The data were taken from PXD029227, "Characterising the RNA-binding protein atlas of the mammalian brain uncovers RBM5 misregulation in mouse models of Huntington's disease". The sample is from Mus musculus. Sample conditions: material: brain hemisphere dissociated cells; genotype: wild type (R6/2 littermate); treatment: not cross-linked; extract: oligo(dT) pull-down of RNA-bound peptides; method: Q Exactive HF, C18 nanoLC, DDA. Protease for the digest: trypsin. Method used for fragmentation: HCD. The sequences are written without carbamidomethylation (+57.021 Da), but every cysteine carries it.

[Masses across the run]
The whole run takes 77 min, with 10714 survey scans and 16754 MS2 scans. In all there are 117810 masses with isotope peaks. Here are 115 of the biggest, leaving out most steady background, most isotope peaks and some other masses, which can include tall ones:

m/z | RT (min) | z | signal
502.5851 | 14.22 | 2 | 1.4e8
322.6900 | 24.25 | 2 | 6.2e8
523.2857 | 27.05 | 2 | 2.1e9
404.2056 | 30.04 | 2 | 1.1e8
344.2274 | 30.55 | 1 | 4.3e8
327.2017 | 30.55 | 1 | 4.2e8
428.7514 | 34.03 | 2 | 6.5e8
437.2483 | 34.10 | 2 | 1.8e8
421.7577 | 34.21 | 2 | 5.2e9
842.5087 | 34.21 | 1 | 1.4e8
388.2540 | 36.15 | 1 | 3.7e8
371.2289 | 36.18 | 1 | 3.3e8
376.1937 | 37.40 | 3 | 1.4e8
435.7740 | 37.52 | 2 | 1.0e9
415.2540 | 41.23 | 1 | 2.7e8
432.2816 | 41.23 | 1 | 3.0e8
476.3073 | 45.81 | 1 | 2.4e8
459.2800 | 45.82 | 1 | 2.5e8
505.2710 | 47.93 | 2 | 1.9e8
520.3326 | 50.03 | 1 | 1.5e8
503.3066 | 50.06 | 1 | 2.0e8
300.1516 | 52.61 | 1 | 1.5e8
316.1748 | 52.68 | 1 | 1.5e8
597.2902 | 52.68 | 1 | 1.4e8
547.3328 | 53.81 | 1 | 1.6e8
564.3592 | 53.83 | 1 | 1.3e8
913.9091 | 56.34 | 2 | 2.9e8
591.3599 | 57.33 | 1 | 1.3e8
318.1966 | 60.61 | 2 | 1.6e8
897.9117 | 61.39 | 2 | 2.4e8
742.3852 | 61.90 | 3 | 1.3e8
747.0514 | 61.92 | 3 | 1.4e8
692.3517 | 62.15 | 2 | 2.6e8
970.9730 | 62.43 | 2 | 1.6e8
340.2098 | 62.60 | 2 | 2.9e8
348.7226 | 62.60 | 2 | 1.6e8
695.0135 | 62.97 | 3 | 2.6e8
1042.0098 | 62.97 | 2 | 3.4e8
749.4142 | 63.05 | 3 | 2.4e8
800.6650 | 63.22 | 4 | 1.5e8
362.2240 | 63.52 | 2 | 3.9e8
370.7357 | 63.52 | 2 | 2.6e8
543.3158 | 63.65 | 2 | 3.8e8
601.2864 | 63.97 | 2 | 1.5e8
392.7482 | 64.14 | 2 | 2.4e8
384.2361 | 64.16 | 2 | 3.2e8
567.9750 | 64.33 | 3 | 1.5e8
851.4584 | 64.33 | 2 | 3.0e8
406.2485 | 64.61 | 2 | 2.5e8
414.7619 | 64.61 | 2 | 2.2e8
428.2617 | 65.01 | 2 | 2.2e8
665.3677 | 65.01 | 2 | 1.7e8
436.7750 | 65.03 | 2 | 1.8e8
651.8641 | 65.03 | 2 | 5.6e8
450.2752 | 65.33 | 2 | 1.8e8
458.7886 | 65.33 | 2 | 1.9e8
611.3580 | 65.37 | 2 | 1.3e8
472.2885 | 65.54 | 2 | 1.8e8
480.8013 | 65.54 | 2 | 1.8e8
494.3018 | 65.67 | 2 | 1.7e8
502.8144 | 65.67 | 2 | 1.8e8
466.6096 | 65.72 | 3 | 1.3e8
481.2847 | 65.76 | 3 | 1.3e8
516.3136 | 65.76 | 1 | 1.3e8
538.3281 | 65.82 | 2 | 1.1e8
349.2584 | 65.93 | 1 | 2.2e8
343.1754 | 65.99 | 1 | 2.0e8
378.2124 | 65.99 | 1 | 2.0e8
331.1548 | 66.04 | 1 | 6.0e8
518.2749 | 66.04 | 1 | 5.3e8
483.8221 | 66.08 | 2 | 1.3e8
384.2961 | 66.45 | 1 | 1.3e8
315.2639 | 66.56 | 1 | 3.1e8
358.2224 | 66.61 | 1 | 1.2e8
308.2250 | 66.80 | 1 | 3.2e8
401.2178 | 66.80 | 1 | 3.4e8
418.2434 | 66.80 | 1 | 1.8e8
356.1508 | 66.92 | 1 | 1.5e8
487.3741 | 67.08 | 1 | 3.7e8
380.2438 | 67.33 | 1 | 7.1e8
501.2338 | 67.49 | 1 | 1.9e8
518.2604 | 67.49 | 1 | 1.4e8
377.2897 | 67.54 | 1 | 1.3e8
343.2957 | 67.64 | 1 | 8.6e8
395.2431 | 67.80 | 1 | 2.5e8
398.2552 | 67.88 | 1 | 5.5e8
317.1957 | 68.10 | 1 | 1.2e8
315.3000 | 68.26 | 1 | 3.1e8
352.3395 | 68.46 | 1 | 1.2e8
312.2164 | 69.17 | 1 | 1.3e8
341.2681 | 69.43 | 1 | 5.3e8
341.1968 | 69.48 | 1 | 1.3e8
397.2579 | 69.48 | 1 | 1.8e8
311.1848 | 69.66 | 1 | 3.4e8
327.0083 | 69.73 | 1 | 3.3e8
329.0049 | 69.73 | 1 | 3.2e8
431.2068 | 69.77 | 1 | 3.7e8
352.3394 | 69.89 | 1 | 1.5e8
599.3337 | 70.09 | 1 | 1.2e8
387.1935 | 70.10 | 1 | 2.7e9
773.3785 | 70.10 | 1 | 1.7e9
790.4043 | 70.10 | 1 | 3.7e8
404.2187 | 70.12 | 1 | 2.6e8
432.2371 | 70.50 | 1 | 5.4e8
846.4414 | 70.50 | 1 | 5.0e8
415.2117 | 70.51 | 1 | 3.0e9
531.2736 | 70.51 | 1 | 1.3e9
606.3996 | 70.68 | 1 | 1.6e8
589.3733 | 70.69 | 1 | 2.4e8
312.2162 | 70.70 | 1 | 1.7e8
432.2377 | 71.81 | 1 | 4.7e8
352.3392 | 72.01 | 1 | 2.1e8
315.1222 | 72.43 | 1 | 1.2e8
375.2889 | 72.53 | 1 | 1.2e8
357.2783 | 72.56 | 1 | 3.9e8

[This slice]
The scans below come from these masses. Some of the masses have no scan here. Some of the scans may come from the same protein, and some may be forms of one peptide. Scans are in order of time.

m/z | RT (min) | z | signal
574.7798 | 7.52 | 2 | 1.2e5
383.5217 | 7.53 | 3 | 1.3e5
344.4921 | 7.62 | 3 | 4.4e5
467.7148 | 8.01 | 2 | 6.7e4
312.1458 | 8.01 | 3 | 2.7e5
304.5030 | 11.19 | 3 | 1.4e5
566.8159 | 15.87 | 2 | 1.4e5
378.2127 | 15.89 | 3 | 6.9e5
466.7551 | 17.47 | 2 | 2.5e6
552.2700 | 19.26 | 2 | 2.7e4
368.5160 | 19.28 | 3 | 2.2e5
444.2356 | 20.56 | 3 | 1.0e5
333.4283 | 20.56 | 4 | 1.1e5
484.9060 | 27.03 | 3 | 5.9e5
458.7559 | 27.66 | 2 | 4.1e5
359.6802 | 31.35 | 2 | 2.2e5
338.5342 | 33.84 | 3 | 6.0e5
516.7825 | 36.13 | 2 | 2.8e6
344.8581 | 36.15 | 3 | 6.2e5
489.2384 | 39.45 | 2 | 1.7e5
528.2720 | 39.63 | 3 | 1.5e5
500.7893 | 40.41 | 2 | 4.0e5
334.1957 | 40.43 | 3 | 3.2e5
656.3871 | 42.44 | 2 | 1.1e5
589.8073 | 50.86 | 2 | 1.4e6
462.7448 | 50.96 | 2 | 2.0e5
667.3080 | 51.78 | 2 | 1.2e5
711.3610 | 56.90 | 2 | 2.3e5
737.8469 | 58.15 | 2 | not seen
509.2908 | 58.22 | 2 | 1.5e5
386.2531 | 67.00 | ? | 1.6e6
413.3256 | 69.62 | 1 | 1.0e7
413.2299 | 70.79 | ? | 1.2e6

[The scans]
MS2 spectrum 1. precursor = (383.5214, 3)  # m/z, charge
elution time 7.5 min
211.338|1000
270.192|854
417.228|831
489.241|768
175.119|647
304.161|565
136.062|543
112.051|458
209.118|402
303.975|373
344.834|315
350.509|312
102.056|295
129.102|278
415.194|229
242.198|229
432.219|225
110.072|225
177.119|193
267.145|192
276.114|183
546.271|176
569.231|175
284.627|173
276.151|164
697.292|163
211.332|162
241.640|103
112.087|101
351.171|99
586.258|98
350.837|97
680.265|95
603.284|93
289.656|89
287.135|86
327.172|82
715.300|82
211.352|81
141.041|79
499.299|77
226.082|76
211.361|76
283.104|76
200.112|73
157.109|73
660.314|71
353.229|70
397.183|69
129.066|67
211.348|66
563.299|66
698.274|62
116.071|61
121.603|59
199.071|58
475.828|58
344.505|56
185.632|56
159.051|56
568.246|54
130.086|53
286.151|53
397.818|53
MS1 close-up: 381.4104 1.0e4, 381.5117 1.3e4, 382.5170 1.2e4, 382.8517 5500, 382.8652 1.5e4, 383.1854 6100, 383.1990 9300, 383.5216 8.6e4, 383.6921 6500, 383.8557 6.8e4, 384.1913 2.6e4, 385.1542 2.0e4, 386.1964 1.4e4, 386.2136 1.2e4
Peptide call: RIM[Oxidation]ENGQER (confidence 99%)
Protein: DnaJ homolog subfamily B member 2 (Dnajb2, Q9QYI5)
Interpreted peaks: y1 +R 175.119, y2 +E 304.161, y3 +Q 432.219, y4 +G 489.241, y5 +N 603.284, b2 +RI 270.192, b3 +M[Oxidation] 417.228, b3++ 209.118, b4 +E 546.271, b5 +N 660.314, y1-H2O 157.109, y2-H2O 286.151, y2-NH3 287.135, y3-NH3 415.194, y5-NH3 586.258, y6-NH3 715.300, b3-CH4SO 353.229, b3-H2O++ 200.112, a2 242.198, imm. E 102.056, imm. R-NH3 112.087

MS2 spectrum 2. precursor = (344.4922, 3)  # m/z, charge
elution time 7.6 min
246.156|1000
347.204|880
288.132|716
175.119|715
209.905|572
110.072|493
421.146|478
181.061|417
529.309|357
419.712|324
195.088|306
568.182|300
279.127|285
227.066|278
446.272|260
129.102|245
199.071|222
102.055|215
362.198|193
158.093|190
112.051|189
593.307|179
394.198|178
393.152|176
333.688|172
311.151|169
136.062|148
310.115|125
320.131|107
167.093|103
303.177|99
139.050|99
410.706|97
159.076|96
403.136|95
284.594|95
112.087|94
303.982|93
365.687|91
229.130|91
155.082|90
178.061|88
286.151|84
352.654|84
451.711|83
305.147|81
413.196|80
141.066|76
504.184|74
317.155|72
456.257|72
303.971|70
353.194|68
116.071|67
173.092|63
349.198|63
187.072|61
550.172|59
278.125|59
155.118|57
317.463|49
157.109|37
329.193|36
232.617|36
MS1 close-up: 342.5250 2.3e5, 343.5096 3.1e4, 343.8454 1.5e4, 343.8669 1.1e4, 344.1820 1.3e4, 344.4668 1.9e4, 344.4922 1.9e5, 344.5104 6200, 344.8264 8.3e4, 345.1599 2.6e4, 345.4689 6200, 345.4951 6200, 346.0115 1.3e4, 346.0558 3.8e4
Peptide call: EDGHM[Oxidation]VTAR (confidence 99%)
Protein: Mitochondrial amidoxime reducing component 2 (Mtarc2, Q922Q1)
Interpreted peaks: y1 +R 175.119, y2 +A 246.156, y3 +T 347.204, y4 +V 446.272, y5 +M[Oxidation] 593.307, y6++ +H 365.687, y7++ +G 394.198, y8++ +D 451.711, y1-H2O 157.109, y1-NH3 158.093, y2-NH3 229.130, y3-H2O 329.193, y5-CH4SO 529.309, y6-CH4SO++ 333.688, y7-CH4SO++ 362.198, y8-CH4SO++ 419.712, b2-H2O 227.066, b4-H2O 421.146, b5-H2O 568.182, b5-H2O++ 284.594, a1 102.055, int TA-H2O 155.082, int GH-CO 167.093, int TA 173.092, int GH 195.088, int DGH 310.115, imm. H 110.072, imm. R-NH3 112.087

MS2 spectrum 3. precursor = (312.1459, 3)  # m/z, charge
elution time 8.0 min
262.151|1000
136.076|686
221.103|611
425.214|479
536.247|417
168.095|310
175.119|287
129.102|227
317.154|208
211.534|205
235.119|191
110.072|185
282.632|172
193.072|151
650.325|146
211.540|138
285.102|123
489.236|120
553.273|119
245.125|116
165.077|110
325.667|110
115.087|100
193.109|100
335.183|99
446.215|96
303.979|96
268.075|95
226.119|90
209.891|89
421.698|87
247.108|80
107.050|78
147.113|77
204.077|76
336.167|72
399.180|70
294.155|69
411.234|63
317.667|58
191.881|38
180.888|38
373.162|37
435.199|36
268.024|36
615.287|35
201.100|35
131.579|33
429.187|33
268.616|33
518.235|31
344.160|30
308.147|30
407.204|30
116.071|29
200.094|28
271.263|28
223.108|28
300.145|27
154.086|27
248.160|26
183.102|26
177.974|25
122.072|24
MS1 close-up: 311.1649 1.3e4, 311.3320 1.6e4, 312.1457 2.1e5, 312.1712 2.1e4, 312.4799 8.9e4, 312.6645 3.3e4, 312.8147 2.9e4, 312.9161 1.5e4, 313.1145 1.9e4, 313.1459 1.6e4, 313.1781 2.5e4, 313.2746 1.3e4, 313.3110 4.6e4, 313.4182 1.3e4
Peptide call: M[Oxidation]HPQYSR (confidence 99%)
Protein: Hexokinase-1 (Hk1, P17710)
Interpreted peaks: y1 +R 175.119, y2 +S 262.151, y2++ 131.579, y3 +Y 425.214, y4 +Q 553.273, y5 +P 650.325, y5++ 325.667, b2 +M[Oxidation]H 285.102, y2-NH3 245.125, y3-H2O 407.204, y4-NH3 536.247, y5-NH3++ 317.154, b2-CH4SO 221.103, b4-CH4SO 446.215, int PQ 226.119, int HP 235.119, imm. H 110.072, imm. Y 136.076

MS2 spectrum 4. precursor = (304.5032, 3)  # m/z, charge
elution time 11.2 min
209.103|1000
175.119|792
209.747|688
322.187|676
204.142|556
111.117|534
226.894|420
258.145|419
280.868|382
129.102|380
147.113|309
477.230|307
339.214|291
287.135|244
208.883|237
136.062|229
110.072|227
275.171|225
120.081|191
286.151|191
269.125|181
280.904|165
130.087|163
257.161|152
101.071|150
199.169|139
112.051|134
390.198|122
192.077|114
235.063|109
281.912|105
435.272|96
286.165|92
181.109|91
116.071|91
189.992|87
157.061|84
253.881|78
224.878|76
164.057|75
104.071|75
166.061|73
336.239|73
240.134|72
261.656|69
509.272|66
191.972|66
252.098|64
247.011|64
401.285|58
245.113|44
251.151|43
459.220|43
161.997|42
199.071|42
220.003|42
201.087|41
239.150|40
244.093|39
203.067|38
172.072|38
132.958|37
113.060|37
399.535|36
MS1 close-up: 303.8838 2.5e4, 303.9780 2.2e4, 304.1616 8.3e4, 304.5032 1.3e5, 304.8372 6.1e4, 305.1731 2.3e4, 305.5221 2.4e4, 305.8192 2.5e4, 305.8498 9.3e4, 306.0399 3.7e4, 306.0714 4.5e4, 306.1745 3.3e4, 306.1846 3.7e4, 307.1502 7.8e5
Peptide call: AHIISDQK (confidence 99%)
Protein: Cullin-4B (Cul4b, A2A432)
Interpreted peaks: y1 +K 147.113, y2 +Q 275.171, y3 +D 390.198, y4 +S 477.230, b2 +AH 209.103, b3 +I 322.187, b4 +I 435.272, b5++ +S 261.656, y1-H2O 129.102, y1-NH3 130.087, y2-H2O 257.161, y2-NH3 258.145, y4-H2O 459.220, a2 181.109, imm. Q 101.071, imm. H 110.072

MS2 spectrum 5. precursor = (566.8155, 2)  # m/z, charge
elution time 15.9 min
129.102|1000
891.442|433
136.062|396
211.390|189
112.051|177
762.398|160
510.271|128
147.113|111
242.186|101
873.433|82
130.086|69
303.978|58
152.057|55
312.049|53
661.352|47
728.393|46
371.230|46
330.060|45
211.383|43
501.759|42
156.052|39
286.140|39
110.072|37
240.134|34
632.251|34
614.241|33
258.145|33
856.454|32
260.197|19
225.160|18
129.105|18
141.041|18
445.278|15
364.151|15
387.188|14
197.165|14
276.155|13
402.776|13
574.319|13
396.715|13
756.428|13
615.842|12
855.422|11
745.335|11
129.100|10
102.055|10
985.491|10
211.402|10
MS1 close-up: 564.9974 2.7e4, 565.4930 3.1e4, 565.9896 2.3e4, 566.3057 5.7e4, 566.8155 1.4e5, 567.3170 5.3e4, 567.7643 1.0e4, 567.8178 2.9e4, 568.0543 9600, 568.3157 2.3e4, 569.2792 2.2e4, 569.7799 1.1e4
Peptide call: LKETSENALK (confidence 99%)
Protein: Heat shock 70 kDa protein 4L (Hspa4l, P48722)
Interpreted peaks: y1 +K 147.113, y2 +L 260.197, y4 +NA 445.278, y5 +E 574.319, y6 +S 661.352, y7 +T 762.398, y8 +E 891.442, y9++ +K 510.271, b2 +LK 242.186, b3 +E 371.230, b8 873.433, y1-H2O 129.102, y1-NH3 130.086, y9-NH3++ 501.759, b2-NH3 225.160, b8-H2O 855.422, imm. E 102.055

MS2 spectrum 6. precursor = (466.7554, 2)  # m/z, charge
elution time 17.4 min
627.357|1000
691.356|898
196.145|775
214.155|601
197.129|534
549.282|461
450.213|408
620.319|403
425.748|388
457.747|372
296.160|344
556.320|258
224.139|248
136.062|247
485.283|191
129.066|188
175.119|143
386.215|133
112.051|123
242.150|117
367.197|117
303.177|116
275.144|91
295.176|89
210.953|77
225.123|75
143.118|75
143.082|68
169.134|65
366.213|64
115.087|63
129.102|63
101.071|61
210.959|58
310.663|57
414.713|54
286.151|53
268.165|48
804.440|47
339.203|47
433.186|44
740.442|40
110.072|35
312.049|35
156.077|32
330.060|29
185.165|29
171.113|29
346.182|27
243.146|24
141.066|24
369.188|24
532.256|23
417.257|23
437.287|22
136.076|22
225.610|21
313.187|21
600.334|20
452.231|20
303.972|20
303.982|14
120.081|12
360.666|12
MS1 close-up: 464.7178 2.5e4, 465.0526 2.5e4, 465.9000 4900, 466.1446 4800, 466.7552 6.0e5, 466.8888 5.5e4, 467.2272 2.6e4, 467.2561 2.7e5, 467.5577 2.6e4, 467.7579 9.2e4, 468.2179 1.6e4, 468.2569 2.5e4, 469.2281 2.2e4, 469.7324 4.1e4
Peptide call: QIAAVM[Oxidation]QR (confidence 99%)
Protein: Aspartate aminotransferase, cytoplasmic (Got1, P05201)
Interpreted peaks: y1 +R 175.119, y2 +Q 303.177, y3 +M[Oxidation] 450.213, y4 +V 549.282, y4++ 275.144, y5 +A 620.319, y5++ 310.663, y6 +A 691.356, y6++ 346.182, y7 +I 804.440, b2 +QI 242.150, b3 +A 313.187, y2-NH3 286.151, y3-CH4SO 386.215, y3-NH3 433.186, y4-CH4SO 485.283, y4-NH3 532.256, y4-CH4SO++ 243.146, y5-CH4SO 556.320, y6-CH4SO 627.357, y7-CH4SO 740.442, b2-H2O 224.139, b2-NH3 225.123, b3-H2O 295.176, b3-NH3 296.160, b4-H2O 366.213, b4-NH3 367.197, a1 101.071, a2 214.155, precursor-H2O++ 457.747, int AA-CO 115.087, int AA 143.082, int AV-CO 143.118, int AV 171.113

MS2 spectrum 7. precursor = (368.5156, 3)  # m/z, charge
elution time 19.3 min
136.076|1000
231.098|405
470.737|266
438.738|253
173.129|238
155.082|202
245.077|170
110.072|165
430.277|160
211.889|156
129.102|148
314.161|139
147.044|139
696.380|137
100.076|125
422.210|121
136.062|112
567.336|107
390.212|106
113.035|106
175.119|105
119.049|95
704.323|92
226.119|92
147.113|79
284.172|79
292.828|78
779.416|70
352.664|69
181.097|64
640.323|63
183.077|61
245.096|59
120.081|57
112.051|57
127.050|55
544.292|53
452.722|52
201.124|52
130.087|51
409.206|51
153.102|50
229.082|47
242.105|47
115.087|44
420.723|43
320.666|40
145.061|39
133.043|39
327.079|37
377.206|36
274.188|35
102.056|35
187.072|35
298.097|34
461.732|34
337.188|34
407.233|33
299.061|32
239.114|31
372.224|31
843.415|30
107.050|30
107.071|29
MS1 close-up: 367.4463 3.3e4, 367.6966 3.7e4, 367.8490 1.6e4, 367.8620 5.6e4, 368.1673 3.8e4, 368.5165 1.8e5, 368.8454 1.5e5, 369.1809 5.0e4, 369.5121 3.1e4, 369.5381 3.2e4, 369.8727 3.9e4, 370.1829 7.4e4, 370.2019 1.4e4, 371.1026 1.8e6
Peptide call: YPM[Oxidation]EHGVVR (confidence 99%)
Protein: Beta-centractin (Actr1b, Q8R5C5)
Interpreted peaks: y1 +R 175.119, y2 +V 274.188, y4 +GV 430.277, y5 +H 567.336, y5++ 284.172, y6 +E 696.380, y7 +M[Oxidation] 843.415, y7++ 422.210, y8++ +P 470.737, y8+++ 314.161, y7-CH4SO 779.416, y7-CH4SO++ 390.212, y8-CH4SO++ 438.738, y8-H2O++ 461.732, imm. E 102.056, imm. H 110.072, imm. Y 136.076

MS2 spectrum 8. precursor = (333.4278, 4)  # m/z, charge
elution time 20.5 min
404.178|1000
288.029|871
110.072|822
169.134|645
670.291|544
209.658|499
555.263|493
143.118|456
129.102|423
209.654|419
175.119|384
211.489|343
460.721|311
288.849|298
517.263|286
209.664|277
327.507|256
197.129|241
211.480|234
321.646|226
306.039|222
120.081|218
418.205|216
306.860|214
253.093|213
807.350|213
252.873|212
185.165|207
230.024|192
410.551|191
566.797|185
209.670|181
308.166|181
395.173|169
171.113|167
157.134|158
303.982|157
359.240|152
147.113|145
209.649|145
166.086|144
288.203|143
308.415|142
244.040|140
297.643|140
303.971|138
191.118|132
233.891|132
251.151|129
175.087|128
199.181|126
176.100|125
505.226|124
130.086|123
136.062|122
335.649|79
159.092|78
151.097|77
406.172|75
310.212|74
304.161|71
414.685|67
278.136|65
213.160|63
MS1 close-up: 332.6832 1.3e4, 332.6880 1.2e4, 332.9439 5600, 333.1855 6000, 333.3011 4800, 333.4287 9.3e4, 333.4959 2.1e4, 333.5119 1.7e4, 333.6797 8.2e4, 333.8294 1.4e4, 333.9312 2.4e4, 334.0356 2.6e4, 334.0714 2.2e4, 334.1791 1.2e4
Peptide call: TPVLLHDHNER (confidence 99%)
Protein: Aminoacylase-1 (Acy1, Q99JW2)
Interpreted peaks: y1 +R 175.119, y2 +E 304.161, y3 +N 418.205, y4 +H 555.263, y4++ 278.136, y5 +D 670.291, y5++ 335.649, y6 +H 807.350, y6++ 404.178, y7++ +L 460.721, y8++ +L 517.263, y9++ +V 566.797, y10+++ +P 410.551, y10++++ 308.166, y6-H2O++ 395.173, a2 171.113, int PVL 310.212, imm. H 110.072, y10++++ isotope 308.415

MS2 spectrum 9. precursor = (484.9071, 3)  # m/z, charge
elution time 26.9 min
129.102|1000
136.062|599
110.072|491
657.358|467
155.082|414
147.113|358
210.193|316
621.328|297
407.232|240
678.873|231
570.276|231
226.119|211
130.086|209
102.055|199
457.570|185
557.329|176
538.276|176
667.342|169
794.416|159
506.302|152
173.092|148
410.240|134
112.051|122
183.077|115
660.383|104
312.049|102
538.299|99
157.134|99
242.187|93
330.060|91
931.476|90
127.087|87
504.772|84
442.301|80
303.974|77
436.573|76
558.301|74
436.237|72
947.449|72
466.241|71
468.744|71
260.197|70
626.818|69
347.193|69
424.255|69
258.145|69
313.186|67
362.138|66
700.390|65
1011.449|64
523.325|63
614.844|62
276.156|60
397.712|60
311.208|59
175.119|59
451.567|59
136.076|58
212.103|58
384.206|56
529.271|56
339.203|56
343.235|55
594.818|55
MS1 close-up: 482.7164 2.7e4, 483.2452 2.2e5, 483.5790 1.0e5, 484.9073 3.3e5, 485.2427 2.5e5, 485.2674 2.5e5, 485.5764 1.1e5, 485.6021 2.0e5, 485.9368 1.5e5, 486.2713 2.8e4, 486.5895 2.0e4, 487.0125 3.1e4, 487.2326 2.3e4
Peptide call: EALKNEM[Oxidation]DVM[Oxidation]IK (confidence 99%)
Protein: Inositol monophosphatase 1 (Impa1, O55023)
Interpreted peaks: y1 +K 147.113, y2 +I 260.197, y3 +M[Oxidation] 407.232, y4 +V 506.302, y5 +D 621.328, y8 +NEM[Oxidation] 1011.449, y9++ +K 570.276, y10++ +L 626.818, y1-H2O 129.102, y1-NH3 130.086, y2-H2O 242.187, y3-CH4SO 343.235, y4-CH4SO 442.301, y5-CH4SO 557.329, y8-CH4SO 947.449, y9-CH4SO++ 538.276, y10-CH4SO++ 594.818, b2-H2O 183.077, b4-H2O 424.255, b5-H2O 538.299, b6-H2O 667.342, a1 102.055, a2 173.092, int M[Oxidation]DV 362.138

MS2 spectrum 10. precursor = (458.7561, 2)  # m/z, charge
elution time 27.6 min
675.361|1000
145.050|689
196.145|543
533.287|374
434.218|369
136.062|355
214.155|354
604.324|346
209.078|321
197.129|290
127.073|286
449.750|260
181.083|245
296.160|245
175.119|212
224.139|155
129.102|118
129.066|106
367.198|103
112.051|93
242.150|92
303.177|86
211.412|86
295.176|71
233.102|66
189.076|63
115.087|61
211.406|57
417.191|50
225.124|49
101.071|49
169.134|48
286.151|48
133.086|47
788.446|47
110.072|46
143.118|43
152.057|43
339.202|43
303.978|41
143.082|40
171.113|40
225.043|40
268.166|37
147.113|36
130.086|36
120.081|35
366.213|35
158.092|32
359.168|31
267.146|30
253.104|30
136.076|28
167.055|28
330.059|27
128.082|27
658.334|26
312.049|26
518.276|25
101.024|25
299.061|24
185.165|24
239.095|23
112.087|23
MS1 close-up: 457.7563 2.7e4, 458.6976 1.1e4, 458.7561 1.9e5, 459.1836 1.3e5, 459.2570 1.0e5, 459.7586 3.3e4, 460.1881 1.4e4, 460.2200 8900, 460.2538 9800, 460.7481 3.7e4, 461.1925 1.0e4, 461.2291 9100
Relative to scan 6, the neutral mass is about 16.00 Da lighter. Shared peaks include that scan's b2, y1 and y2. Moved by the same mass, divided by the ion's charge: scan 6's y3 to 434.218, y4 to 533.287, y4++ to 267.146, y5 to 604.324, y6 to 675.361.
Peptide call: QIAAVMQR (confidence 99%)
Protein: Aspartate aminotransferase, cytoplasmic (Got1, P05201)
Interpreted peaks: y1 +R 175.119, y2 +Q 303.177, y3 +M 434.218, y4 +V 533.287, y4++ 267.146, y5 +A 604.324, y6 +A 675.361, y7 +I 788.446, b2 +QI 242.150, y1-NH3 158.092, y2-NH3 286.151, y3-NH3 417.191, y6-NH3 658.334, b2-H2O 224.139, b2-NH3 225.124, b3-H2O 295.176, b3-NH3 296.160, b4-H2O 366.213, b4-NH3 367.198, a1 101.071, a2 214.155, precursor-H2O++ 449.750, int AA-CO 115.087, int AA 143.082, int AV-CO 143.118, int AV 171.113, imm. R-NH3 112.087

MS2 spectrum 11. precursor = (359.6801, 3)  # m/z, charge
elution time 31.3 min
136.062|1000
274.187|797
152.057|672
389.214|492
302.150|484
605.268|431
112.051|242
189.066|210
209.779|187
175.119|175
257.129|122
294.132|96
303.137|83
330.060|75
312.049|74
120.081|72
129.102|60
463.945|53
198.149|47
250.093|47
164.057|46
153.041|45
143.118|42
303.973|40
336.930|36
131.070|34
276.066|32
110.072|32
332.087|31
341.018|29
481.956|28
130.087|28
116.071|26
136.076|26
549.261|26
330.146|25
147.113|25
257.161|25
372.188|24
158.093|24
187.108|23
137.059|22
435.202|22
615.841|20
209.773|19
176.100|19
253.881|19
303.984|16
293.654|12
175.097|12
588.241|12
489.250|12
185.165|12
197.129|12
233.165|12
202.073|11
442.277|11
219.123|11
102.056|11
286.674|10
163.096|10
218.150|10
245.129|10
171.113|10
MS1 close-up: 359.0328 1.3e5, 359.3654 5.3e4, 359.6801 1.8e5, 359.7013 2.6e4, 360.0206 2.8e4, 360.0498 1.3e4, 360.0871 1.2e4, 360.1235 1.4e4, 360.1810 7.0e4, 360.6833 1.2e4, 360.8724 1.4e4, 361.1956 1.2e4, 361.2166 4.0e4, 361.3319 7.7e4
Peptide call: unidentified

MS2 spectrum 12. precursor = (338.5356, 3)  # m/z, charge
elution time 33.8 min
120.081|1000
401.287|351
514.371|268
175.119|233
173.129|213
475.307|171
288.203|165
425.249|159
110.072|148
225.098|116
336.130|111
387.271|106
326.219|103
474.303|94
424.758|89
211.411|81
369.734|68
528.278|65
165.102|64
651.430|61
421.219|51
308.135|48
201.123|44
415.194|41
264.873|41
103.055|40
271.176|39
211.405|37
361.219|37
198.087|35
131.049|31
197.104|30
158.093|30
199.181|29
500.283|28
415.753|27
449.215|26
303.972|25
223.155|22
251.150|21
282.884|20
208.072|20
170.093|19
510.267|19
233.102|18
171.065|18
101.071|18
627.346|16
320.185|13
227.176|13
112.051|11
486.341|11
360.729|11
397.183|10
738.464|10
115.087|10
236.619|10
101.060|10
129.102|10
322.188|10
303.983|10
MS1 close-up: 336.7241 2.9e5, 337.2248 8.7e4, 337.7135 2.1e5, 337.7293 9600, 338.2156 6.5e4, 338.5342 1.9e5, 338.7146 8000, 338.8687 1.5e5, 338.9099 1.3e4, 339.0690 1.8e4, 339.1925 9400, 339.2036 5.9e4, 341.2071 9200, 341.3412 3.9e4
Peptide call: FQSHIIIR (confidence 99%)
Protein: Noelin (Olfm1, O88998)
Interpreted peaks: y1 +R 175.119, y2 +I 288.203, y3 +I 401.287, y4 +I 514.371, y5 +H 651.430, y5++ 326.219, y6 +S 738.464, y6++ 369.734, y1-NH3 158.093, y2-NH3 271.176, y6-H2O++ 360.729, y6-NH3++ 361.219, y7-H2O++ 424.758, y7-NH3++ 425.249, int SH-CO 197.104, int II-CO 199.181, int HI-CO 223.155, int SH 225.098, int II 227.176, int HI 251.150, imm. Q 101.071, imm. H 110.072, imm. F 120.081

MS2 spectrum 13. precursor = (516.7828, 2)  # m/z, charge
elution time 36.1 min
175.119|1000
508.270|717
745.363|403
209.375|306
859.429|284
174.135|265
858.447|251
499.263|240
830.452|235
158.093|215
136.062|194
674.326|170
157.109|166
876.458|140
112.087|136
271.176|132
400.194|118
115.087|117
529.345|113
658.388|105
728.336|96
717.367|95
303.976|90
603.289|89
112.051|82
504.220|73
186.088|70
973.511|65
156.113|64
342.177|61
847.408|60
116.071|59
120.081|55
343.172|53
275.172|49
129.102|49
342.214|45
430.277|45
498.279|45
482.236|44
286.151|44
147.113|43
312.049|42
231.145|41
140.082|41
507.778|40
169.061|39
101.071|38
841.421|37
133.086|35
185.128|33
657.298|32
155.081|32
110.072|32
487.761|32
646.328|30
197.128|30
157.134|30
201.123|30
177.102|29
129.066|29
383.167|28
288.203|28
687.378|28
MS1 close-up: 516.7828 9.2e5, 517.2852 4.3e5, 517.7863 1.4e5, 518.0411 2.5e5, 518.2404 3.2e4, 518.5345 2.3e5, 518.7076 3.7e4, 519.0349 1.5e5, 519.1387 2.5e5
Peptide call: RW[Dioxidation]EVAALR (confidence 90%)
Protein: Cytochrome b-c1 complex subunit 2, mitochondrial (Uqcrc2, Q9DB77)
Interpreted peaks: y1 +R 175.119, y2 +L 288.203, y4 +AA 430.277, y5 +V 529.345, y6 +E 658.388, y7 +W[Dioxidation] 876.458, b3 +RW[Dioxidation]E 504.220, b4 +V 603.289, b5 +A 674.326, b6 +A 745.363, b7 +L 858.447, y1-H2O 157.109, y1-NH3 158.093, y2-NH3 271.176, y3-NH3 342.214, y7-NH3 859.429, b5-NH3 657.298, b6-NH3 728.336, b7-NH3 841.421, a5 646.328, a6 717.367, a7 830.452, precursor-H2O++ 507.778, precursor-NH3++ 508.270, int AL-CO 157.134, int AL 185.128, imm. R-NH3 112.087

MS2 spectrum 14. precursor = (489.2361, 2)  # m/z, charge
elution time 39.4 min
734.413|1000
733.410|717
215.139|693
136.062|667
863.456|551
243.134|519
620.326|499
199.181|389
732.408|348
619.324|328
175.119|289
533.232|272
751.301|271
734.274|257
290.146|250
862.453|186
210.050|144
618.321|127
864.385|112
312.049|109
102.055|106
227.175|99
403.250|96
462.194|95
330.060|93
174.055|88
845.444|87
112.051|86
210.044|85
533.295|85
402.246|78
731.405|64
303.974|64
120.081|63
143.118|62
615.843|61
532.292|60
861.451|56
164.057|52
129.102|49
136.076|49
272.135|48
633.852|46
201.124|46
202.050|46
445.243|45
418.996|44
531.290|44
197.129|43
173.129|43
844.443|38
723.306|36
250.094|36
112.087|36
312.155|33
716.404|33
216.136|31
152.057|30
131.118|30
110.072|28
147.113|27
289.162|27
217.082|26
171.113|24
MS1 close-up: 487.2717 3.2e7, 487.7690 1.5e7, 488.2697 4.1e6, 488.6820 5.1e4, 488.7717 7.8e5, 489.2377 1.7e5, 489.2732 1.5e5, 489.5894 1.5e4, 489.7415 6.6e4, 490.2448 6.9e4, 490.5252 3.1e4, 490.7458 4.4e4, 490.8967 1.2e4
Peptide call: LLW[Dioxidation]AGDDR (confidence 90%)
Protein: WD repeat-containing protein 13 (Wdr13, Q91V09)
Interpreted peaks: y1 +R 175.119, y2 +D 290.146, y4 +GD 462.194, y5 +A 533.232, y6 +W[Dioxidation] 751.301, y7 +L 864.385, b2 +LL 227.175, b3 +W[Dioxidation] 445.243, y2-H2O 272.135, y6-NH3 734.274, a2 199.181, imm. R-NH3 112.087

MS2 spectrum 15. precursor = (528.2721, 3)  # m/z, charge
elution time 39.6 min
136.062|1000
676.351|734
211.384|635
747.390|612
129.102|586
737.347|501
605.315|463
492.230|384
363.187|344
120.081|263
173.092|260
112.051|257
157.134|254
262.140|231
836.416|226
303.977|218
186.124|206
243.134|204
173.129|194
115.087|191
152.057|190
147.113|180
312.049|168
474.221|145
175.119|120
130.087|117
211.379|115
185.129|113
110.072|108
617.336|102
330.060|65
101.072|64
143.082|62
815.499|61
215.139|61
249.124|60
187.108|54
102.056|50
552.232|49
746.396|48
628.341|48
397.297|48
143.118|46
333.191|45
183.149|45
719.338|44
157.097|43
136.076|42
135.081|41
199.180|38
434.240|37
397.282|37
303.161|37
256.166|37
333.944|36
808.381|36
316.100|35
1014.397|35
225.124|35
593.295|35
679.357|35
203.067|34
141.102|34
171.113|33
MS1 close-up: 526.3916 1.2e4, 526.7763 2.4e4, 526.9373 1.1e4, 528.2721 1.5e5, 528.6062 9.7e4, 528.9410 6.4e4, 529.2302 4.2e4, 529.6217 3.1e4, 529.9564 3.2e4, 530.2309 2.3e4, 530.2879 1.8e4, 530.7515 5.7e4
Peptide call: GKFTTSDVAAIETDK (confidence 99%)
Protein: Hexokinase-1 (Hk1, P17710)
Interpreted peaks: y1 +K 147.113, y2 +D 262.140, y3 +T 363.187, y4 +E 492.230, y5 +I 605.315, y5++ 303.161, y6 +A 676.351, y7 +A 747.390, b2 +GK 186.124, b3 +F 333.191, b4 +T 434.240, b7 +TSD 737.347, b8 +V 836.416, y1-H2O 129.102, y1-NH3 130.087, y3-H2O++ 173.092, y4-H2O 474.221, b7-H2O 719.338, int AA-CO 115.087, int AA 143.082, int VA-CO 143.118, int AI-CO 157.134, int VA 171.113, int AI 185.129, int SD 203.067, int IE-CO 215.139, int IE-H2O 225.124, int IE 243.134, int FT 249.124, int AAI 256.166, imm. E 102.056, imm. F 120.081

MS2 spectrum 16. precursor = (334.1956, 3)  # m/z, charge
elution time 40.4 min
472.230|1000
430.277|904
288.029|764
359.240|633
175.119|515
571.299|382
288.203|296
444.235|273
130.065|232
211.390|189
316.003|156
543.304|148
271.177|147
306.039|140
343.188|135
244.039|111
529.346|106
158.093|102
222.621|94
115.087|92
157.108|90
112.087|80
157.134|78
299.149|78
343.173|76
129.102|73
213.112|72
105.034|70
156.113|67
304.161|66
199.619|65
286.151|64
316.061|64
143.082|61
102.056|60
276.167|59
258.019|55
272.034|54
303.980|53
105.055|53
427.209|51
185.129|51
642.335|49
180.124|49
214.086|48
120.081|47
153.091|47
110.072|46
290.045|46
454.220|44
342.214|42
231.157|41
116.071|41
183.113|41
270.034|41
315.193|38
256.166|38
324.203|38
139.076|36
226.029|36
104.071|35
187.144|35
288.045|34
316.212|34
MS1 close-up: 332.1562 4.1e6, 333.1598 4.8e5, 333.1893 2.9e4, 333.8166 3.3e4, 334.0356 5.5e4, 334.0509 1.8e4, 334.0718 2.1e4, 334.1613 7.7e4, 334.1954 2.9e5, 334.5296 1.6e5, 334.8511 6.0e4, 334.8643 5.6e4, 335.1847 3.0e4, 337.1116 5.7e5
Against scan 13, this peptide measures about 31.99 Da lighter. Recurring here: scan 13's y1, y2, y4 and y5. Shifted by that mass: that scan's b3 to 472.230, b4 to 571.299, b5 to 642.335.
Peptide call: RWEVAALR (confidence 99%)
Protein: Cytochrome b-c1 complex subunit 2, mitochondrial (Uqcrc2, Q9DB77)
Interpreted peaks: y1 +R 175.119, y2 +L 288.203, y3 +A 359.240, y3++ 180.124, y4 +A 430.277, y5 +V 529.346, b2 +RW 343.188, b3 +E 472.230, b4 +V 571.299, b4++ 286.151, b5 +A 642.335, y1-H2O 157.108, y1-NH3 158.093, y2-NH3 271.177, y3-NH3 342.214, b3-H2O 454.220, a2 315.193, a3 444.235, a4 543.304, int AA-CO 115.087, int AA 143.082, int AL-CO 157.134, int AL 185.129, int AAL 256.166, imm. E 102.056, imm. R-NH3 112.087

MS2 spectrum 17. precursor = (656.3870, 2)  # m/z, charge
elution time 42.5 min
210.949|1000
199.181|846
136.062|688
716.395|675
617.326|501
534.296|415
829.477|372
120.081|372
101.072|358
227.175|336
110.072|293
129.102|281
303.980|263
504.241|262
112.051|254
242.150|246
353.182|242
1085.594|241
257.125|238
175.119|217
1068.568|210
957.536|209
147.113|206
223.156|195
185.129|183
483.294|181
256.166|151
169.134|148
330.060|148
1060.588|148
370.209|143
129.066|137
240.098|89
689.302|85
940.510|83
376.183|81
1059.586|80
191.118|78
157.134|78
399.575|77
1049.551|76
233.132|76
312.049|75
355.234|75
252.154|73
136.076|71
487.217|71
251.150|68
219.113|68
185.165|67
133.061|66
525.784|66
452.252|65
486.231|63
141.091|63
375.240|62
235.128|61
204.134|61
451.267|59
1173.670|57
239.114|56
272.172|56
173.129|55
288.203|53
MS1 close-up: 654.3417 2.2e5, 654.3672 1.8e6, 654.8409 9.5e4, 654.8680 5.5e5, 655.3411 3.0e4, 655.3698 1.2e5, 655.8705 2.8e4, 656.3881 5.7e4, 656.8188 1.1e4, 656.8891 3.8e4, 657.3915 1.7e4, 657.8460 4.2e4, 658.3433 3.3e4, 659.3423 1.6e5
Peptide call: IIQQIVIQNDK (confidence 99%)
Protein: Disheveled-associated activator of morphogenesis 1 (Daam1, Q8BPM0)
Interpreted peaks: y1 +K 147.113, y3 +ND 376.183, y4 +Q 504.241, y5 +I 617.326, y6 +V 716.395, y7 +I 829.477, y8 +Q 957.536, y9 +Q 1085.594, b2 +II 227.175, b3 +Q 355.234, b4 +Q 483.294, y1-H2O 129.102, y4-H2O 486.231, y4-NH3 487.217, y8-NH3 940.510, y9-NH3 1068.568, y9-H2O++ 534.296, a2 199.181, int IQQ 370.209, imm. Q 101.072

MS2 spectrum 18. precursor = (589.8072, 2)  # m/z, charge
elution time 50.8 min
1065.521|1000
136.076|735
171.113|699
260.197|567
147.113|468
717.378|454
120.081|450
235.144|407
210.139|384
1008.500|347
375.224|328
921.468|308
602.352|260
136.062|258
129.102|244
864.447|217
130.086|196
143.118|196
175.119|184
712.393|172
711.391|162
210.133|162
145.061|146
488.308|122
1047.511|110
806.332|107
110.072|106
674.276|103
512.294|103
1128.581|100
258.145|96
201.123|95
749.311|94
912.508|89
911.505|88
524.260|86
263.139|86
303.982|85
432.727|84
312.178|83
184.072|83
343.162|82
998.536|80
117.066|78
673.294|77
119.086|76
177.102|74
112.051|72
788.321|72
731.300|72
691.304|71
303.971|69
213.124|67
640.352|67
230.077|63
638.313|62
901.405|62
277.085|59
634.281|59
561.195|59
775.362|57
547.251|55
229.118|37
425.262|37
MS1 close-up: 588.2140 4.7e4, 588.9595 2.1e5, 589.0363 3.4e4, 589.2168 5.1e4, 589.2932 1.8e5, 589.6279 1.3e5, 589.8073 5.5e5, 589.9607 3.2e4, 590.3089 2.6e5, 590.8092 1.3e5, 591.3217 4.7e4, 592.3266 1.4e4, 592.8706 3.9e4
Peptide call: IGSGFDNIDIK (confidence 99%)
Protein: C-terminal-binding protein 1 (Ctbp1, O88712)
Interpreted peaks: y1 +K 147.113, y2 +I 260.197, y3 +D 375.224, y4 +I 488.308, y5 +N 602.352, y6 +D 717.378, y7 +F 864.447, y7++ 432.727, y8 +G 921.468, y9 +S 1008.500, y10 +G 1065.521, b2 +IG 171.113, b3 +S 258.145, b7 691.304, y1-H2O 129.102, y1-NH3 130.086, y10-H2O 1047.511, y10-H2O++ 524.260, b7-H2O 673.294, b7-NH3 674.276, b9-H2O 901.405, a2 143.118, int GS-CO 117.066, int GS 145.061, int ID-CO 201.123, int ID 229.118, int DN 230.077, int DNI 343.162, imm. F 120.081
Likely also present: YVDLM[Oxidation]ESSIAQSIHR, charge 3, m/z 588.96; its peaks: y1 175.119, b2 263.139, y2 312.178, y3 425.262, y4 512.294, y5 640.352, y6 711.391, y8 911.505, y9 998.536

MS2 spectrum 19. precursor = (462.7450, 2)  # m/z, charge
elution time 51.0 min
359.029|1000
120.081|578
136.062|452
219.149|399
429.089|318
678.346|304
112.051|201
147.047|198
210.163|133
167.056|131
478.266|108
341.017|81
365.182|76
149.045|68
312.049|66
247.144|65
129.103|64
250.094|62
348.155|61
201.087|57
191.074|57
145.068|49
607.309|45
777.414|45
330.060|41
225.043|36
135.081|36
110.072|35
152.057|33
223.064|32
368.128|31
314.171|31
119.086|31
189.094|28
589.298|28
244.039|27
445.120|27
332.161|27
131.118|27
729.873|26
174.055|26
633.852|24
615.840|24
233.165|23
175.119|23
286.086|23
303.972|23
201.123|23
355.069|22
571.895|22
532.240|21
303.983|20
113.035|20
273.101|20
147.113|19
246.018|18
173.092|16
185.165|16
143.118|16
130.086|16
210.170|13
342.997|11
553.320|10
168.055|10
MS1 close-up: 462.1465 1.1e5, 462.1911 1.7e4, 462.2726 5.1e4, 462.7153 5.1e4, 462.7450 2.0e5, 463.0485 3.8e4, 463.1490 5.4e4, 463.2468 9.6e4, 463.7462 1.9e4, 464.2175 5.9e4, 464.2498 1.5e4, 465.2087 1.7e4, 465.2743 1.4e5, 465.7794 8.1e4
Peptide call: FVAELW[Dioxidation]K (confidence 90%)
Protein: Myosin-10 (Myh10, Q61879)
Interpreted peaks: y1 +K 147.113, y2 +W[Dioxidation] 365.182, y3 +L 478.266, y4 +E 607.309, y5 +A 678.346, y6 +V 777.414, b2 +FV 247.144, y1-H2O 129.103, y1-NH3 130.086, y2-NH3 348.155, y4-H2O 589.298, a2 219.149, int AEL 314.171, int AELW[Dioxidation] 532.240, imm. F 120.081

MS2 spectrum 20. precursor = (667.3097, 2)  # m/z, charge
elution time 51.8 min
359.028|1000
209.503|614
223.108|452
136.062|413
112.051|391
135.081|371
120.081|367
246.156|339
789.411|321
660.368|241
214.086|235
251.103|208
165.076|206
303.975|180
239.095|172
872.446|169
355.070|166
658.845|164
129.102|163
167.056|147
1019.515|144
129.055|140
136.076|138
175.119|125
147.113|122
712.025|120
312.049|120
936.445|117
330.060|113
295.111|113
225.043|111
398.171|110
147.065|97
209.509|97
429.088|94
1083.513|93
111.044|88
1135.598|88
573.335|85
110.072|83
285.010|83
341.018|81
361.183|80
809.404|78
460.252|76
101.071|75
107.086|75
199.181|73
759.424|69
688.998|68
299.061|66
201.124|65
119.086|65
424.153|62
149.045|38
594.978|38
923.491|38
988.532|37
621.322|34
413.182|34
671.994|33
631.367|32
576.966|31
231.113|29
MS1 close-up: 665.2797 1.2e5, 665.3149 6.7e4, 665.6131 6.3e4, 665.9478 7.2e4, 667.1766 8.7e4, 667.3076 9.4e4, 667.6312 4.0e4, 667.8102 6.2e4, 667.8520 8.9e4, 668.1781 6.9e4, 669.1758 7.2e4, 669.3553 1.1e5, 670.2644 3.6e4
Peptide call: SYFM[Oxidation]ESLVDAR (confidence 99%)
Protein: Liprin-alpha-3 (Ppfia3, P60469)
Interpreted peaks: y1 +R 175.119, y2 +A 246.156, y3 +D 361.183, y4 +V 460.252, y5 +L 573.335, y6 +S 660.368, y7 +E 789.411, y8 +M[Oxidation] 936.445, y9 +F 1083.513, b2 +SY 251.103, b3 +F 398.171, y8-CH4SO 872.446, y9-CH4SO 1019.515, a2 223.108, int FM[Oxidation]E 424.153, imm. F 120.081, imm. Y 136.076

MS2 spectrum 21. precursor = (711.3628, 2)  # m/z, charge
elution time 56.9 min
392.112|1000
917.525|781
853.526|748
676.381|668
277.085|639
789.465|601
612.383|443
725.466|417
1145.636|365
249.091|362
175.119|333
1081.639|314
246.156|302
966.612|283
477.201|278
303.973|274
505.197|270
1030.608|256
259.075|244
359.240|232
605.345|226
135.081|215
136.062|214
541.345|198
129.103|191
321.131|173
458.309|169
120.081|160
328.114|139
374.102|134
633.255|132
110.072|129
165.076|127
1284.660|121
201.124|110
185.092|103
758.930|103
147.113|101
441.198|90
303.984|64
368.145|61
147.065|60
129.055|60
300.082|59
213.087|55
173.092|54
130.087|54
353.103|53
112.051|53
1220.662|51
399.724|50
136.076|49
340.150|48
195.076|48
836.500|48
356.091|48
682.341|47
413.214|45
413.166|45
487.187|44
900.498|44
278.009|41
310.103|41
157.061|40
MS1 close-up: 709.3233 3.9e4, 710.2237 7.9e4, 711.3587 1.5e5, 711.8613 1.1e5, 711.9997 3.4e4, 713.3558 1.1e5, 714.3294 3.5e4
Peptide call: M[Oxidation]EDIQLAM[Oxidation]VIAR (confidence 99%)
Protein: DmX-like protein 2 (Dmxl2, Q8BPN8)
Interpreted peaks: y1 +R 175.119, y2 +A 246.156, y3 +I 359.240, y4 +V 458.309, y5 +M[Oxidation] 605.345, y6 +A 676.381, y7 +L 789.465, y8 +Q 917.525, y9 +I 1030.608, y10 +D 1145.636, b2 +M[Oxidation]E 277.085, b3 +D 392.112, b4 +I 505.197, b5 +Q 633.255, y5-CH4SO 541.345, y6-CH4SO 612.383, y7-CH4SO 725.466, y8-CH4SO 853.526, y8-NH3 900.498, y9-CH4SO 966.612, y10-CH4SO 1081.639, b2-CH4SO 213.087, b2-H2O 259.075, b3-CH4SO 328.114, b3-H2O 374.102, b4-CH4SO 441.198, b4-H2O 487.187, b6-CH4SO 682.341, a2 249.091, a4 477.201

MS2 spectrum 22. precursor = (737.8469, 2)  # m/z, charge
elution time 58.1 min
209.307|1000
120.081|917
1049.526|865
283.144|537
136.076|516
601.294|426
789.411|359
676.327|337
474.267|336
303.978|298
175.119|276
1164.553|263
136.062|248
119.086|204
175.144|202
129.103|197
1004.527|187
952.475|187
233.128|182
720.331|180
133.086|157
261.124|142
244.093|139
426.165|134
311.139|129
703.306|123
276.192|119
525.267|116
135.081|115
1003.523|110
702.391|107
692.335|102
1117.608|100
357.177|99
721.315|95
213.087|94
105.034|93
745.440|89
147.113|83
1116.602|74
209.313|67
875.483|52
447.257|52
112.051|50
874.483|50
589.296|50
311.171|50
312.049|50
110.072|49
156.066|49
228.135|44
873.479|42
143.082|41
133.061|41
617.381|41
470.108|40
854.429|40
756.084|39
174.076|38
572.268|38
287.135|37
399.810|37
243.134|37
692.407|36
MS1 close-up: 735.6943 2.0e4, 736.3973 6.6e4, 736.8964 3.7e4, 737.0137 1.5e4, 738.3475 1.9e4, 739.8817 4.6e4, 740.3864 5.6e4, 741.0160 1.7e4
Peptide call: FYDPYLSDGIER (confidence 99%)
Protein: C-terminal-binding protein 1 (Ctbp1, O88712)
Interpreted peaks: y1 +R 175.119, y4 +GIE 474.267, y5 +D 589.296, y6 +S 676.327, y7 +L 789.411, y8 +Y 952.475, y9 +P 1049.526, y9++ 525.267, y10 +D 1164.553, b2 +FY 311.139, b3 +D 426.165, y2-NH3 287.135, y5-NH3 572.268, a2 283.144, int DP 213.087, int PY-CO 233.128, int IE 243.134, int PY 261.124, imm. F 120.081, imm. Y 136.076

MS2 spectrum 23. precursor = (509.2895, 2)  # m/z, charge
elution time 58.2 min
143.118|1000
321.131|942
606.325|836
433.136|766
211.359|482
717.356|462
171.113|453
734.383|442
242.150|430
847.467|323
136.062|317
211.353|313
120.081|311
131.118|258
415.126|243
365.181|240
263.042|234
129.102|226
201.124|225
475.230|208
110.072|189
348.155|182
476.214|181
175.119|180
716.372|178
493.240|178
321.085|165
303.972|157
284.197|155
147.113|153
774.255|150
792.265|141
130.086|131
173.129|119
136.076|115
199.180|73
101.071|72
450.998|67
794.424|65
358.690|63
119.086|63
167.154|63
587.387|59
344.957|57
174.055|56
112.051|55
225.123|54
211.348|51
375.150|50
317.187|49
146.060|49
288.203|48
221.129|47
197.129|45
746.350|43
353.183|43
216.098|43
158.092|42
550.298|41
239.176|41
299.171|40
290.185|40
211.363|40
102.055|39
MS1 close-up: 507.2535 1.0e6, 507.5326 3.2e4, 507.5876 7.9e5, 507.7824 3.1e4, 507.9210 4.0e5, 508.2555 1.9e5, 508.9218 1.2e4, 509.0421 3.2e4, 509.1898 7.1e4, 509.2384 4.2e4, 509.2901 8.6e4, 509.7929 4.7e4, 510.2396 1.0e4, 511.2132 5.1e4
Peptide call: GLLQLQW[Dioxidation]K (confidence 90%)
Protein: Mitochondrial import receptor subunit TOM70 (Tomm70, Q9CZW5)
Interpreted peaks: y1 +K 147.113, y2 +W[Dioxidation] 365.181, y3 +Q 493.240, y4 +L 606.325, y5 +Q 734.383, y6 +L 847.467, b2 +GL 171.113, b3 +L 284.197, y1-H2O 129.102, y1-NH3 130.086, y2-NH3 348.155, y3-H2O 475.230, y3-NH3 476.214, y5-NH3 717.356, a2 143.118, imm. Q 101.071

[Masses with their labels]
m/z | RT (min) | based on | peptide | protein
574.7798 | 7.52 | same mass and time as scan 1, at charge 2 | RIM[Oxidation]ENGQER | Dnajb2
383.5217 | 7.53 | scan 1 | RIM[Oxidation]ENGQER | Dnajb2
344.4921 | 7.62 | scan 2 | EDGHM[Oxidation]VTAR | Mtarc2
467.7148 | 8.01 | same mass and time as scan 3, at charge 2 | M[Oxidation]HPQYSR | Hk1
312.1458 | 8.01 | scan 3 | M[Oxidation]HPQYSR | Hk1
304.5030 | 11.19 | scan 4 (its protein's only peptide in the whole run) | AHIISDQK | Cul4b (rests on one peptide)
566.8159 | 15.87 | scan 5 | LKETSENALK | Hspa4l
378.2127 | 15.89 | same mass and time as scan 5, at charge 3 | LKETSENALK | Hspa4l
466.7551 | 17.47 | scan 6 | QIAAVM[Oxidation]QR | Got1
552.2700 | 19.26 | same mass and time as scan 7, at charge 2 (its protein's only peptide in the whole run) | YPM[Oxidation]EHGVVR | Actr1b (rests on one peptide)
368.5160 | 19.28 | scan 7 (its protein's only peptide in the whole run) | YPM[Oxidation]EHGVVR | Actr1b (rests on one peptide)
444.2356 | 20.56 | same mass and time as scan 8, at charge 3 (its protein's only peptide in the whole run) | TPVLLHDHNER | Acy1 (rests on one peptide)
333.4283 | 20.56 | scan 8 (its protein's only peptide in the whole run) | TPVLLHDHNER | Acy1 (rests on one peptide)
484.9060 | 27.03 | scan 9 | EALKNEM[Oxidation]DVM[Oxidation]IK | Impa1
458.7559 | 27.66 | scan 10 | QIAAVMQR | Got1
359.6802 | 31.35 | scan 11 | unknown | -
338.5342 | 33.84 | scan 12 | FQSHIIIR | Olfm1
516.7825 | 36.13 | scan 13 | RW[Dioxidation]EVAALR | Uqcrc2
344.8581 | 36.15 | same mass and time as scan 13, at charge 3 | RW[Dioxidation]EVAALR | Uqcrc2
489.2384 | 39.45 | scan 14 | LLW[Dioxidation]AGDDR | Wdr13
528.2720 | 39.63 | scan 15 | GKFTTSDVAAIETDK | Hk1
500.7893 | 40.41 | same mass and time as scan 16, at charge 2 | RWEVAALR | Uqcrc2
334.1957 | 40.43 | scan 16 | RWEVAALR | Uqcrc2
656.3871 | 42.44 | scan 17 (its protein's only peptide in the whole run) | IIQQIVIQNDK | Daam1 (rests on one peptide)
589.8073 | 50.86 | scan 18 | IGSGFDNIDIK | Ctbp1
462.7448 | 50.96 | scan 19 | FVAELW[Dioxidation]K | Myh10
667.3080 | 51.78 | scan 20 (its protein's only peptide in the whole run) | SYFM[Oxidation]ESLVDAR | Ppfia3 (rests on one peptide)
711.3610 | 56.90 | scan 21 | M[Oxidation]EDIQLAM[Oxidation]VIAR | Dmxl2
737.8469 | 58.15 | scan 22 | FYDPYLSDGIER | Ctbp1
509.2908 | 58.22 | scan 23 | GLLQLQW[Dioxidation]K | Tomm70
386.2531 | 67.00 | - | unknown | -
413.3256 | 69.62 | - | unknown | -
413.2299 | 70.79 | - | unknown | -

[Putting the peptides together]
- Scans 3 and 15: 2 peptides of Hexokinase-1 (Hk1, P17710). These scans cover residues 388-402 and 475-481 of its 974 residues.
- Scans 18 and 22: 2 peptides of C-terminal-binding protein 1 (Ctbp1, O88712). These scans cover residues 98-108 and 202-213 of its 441 residues.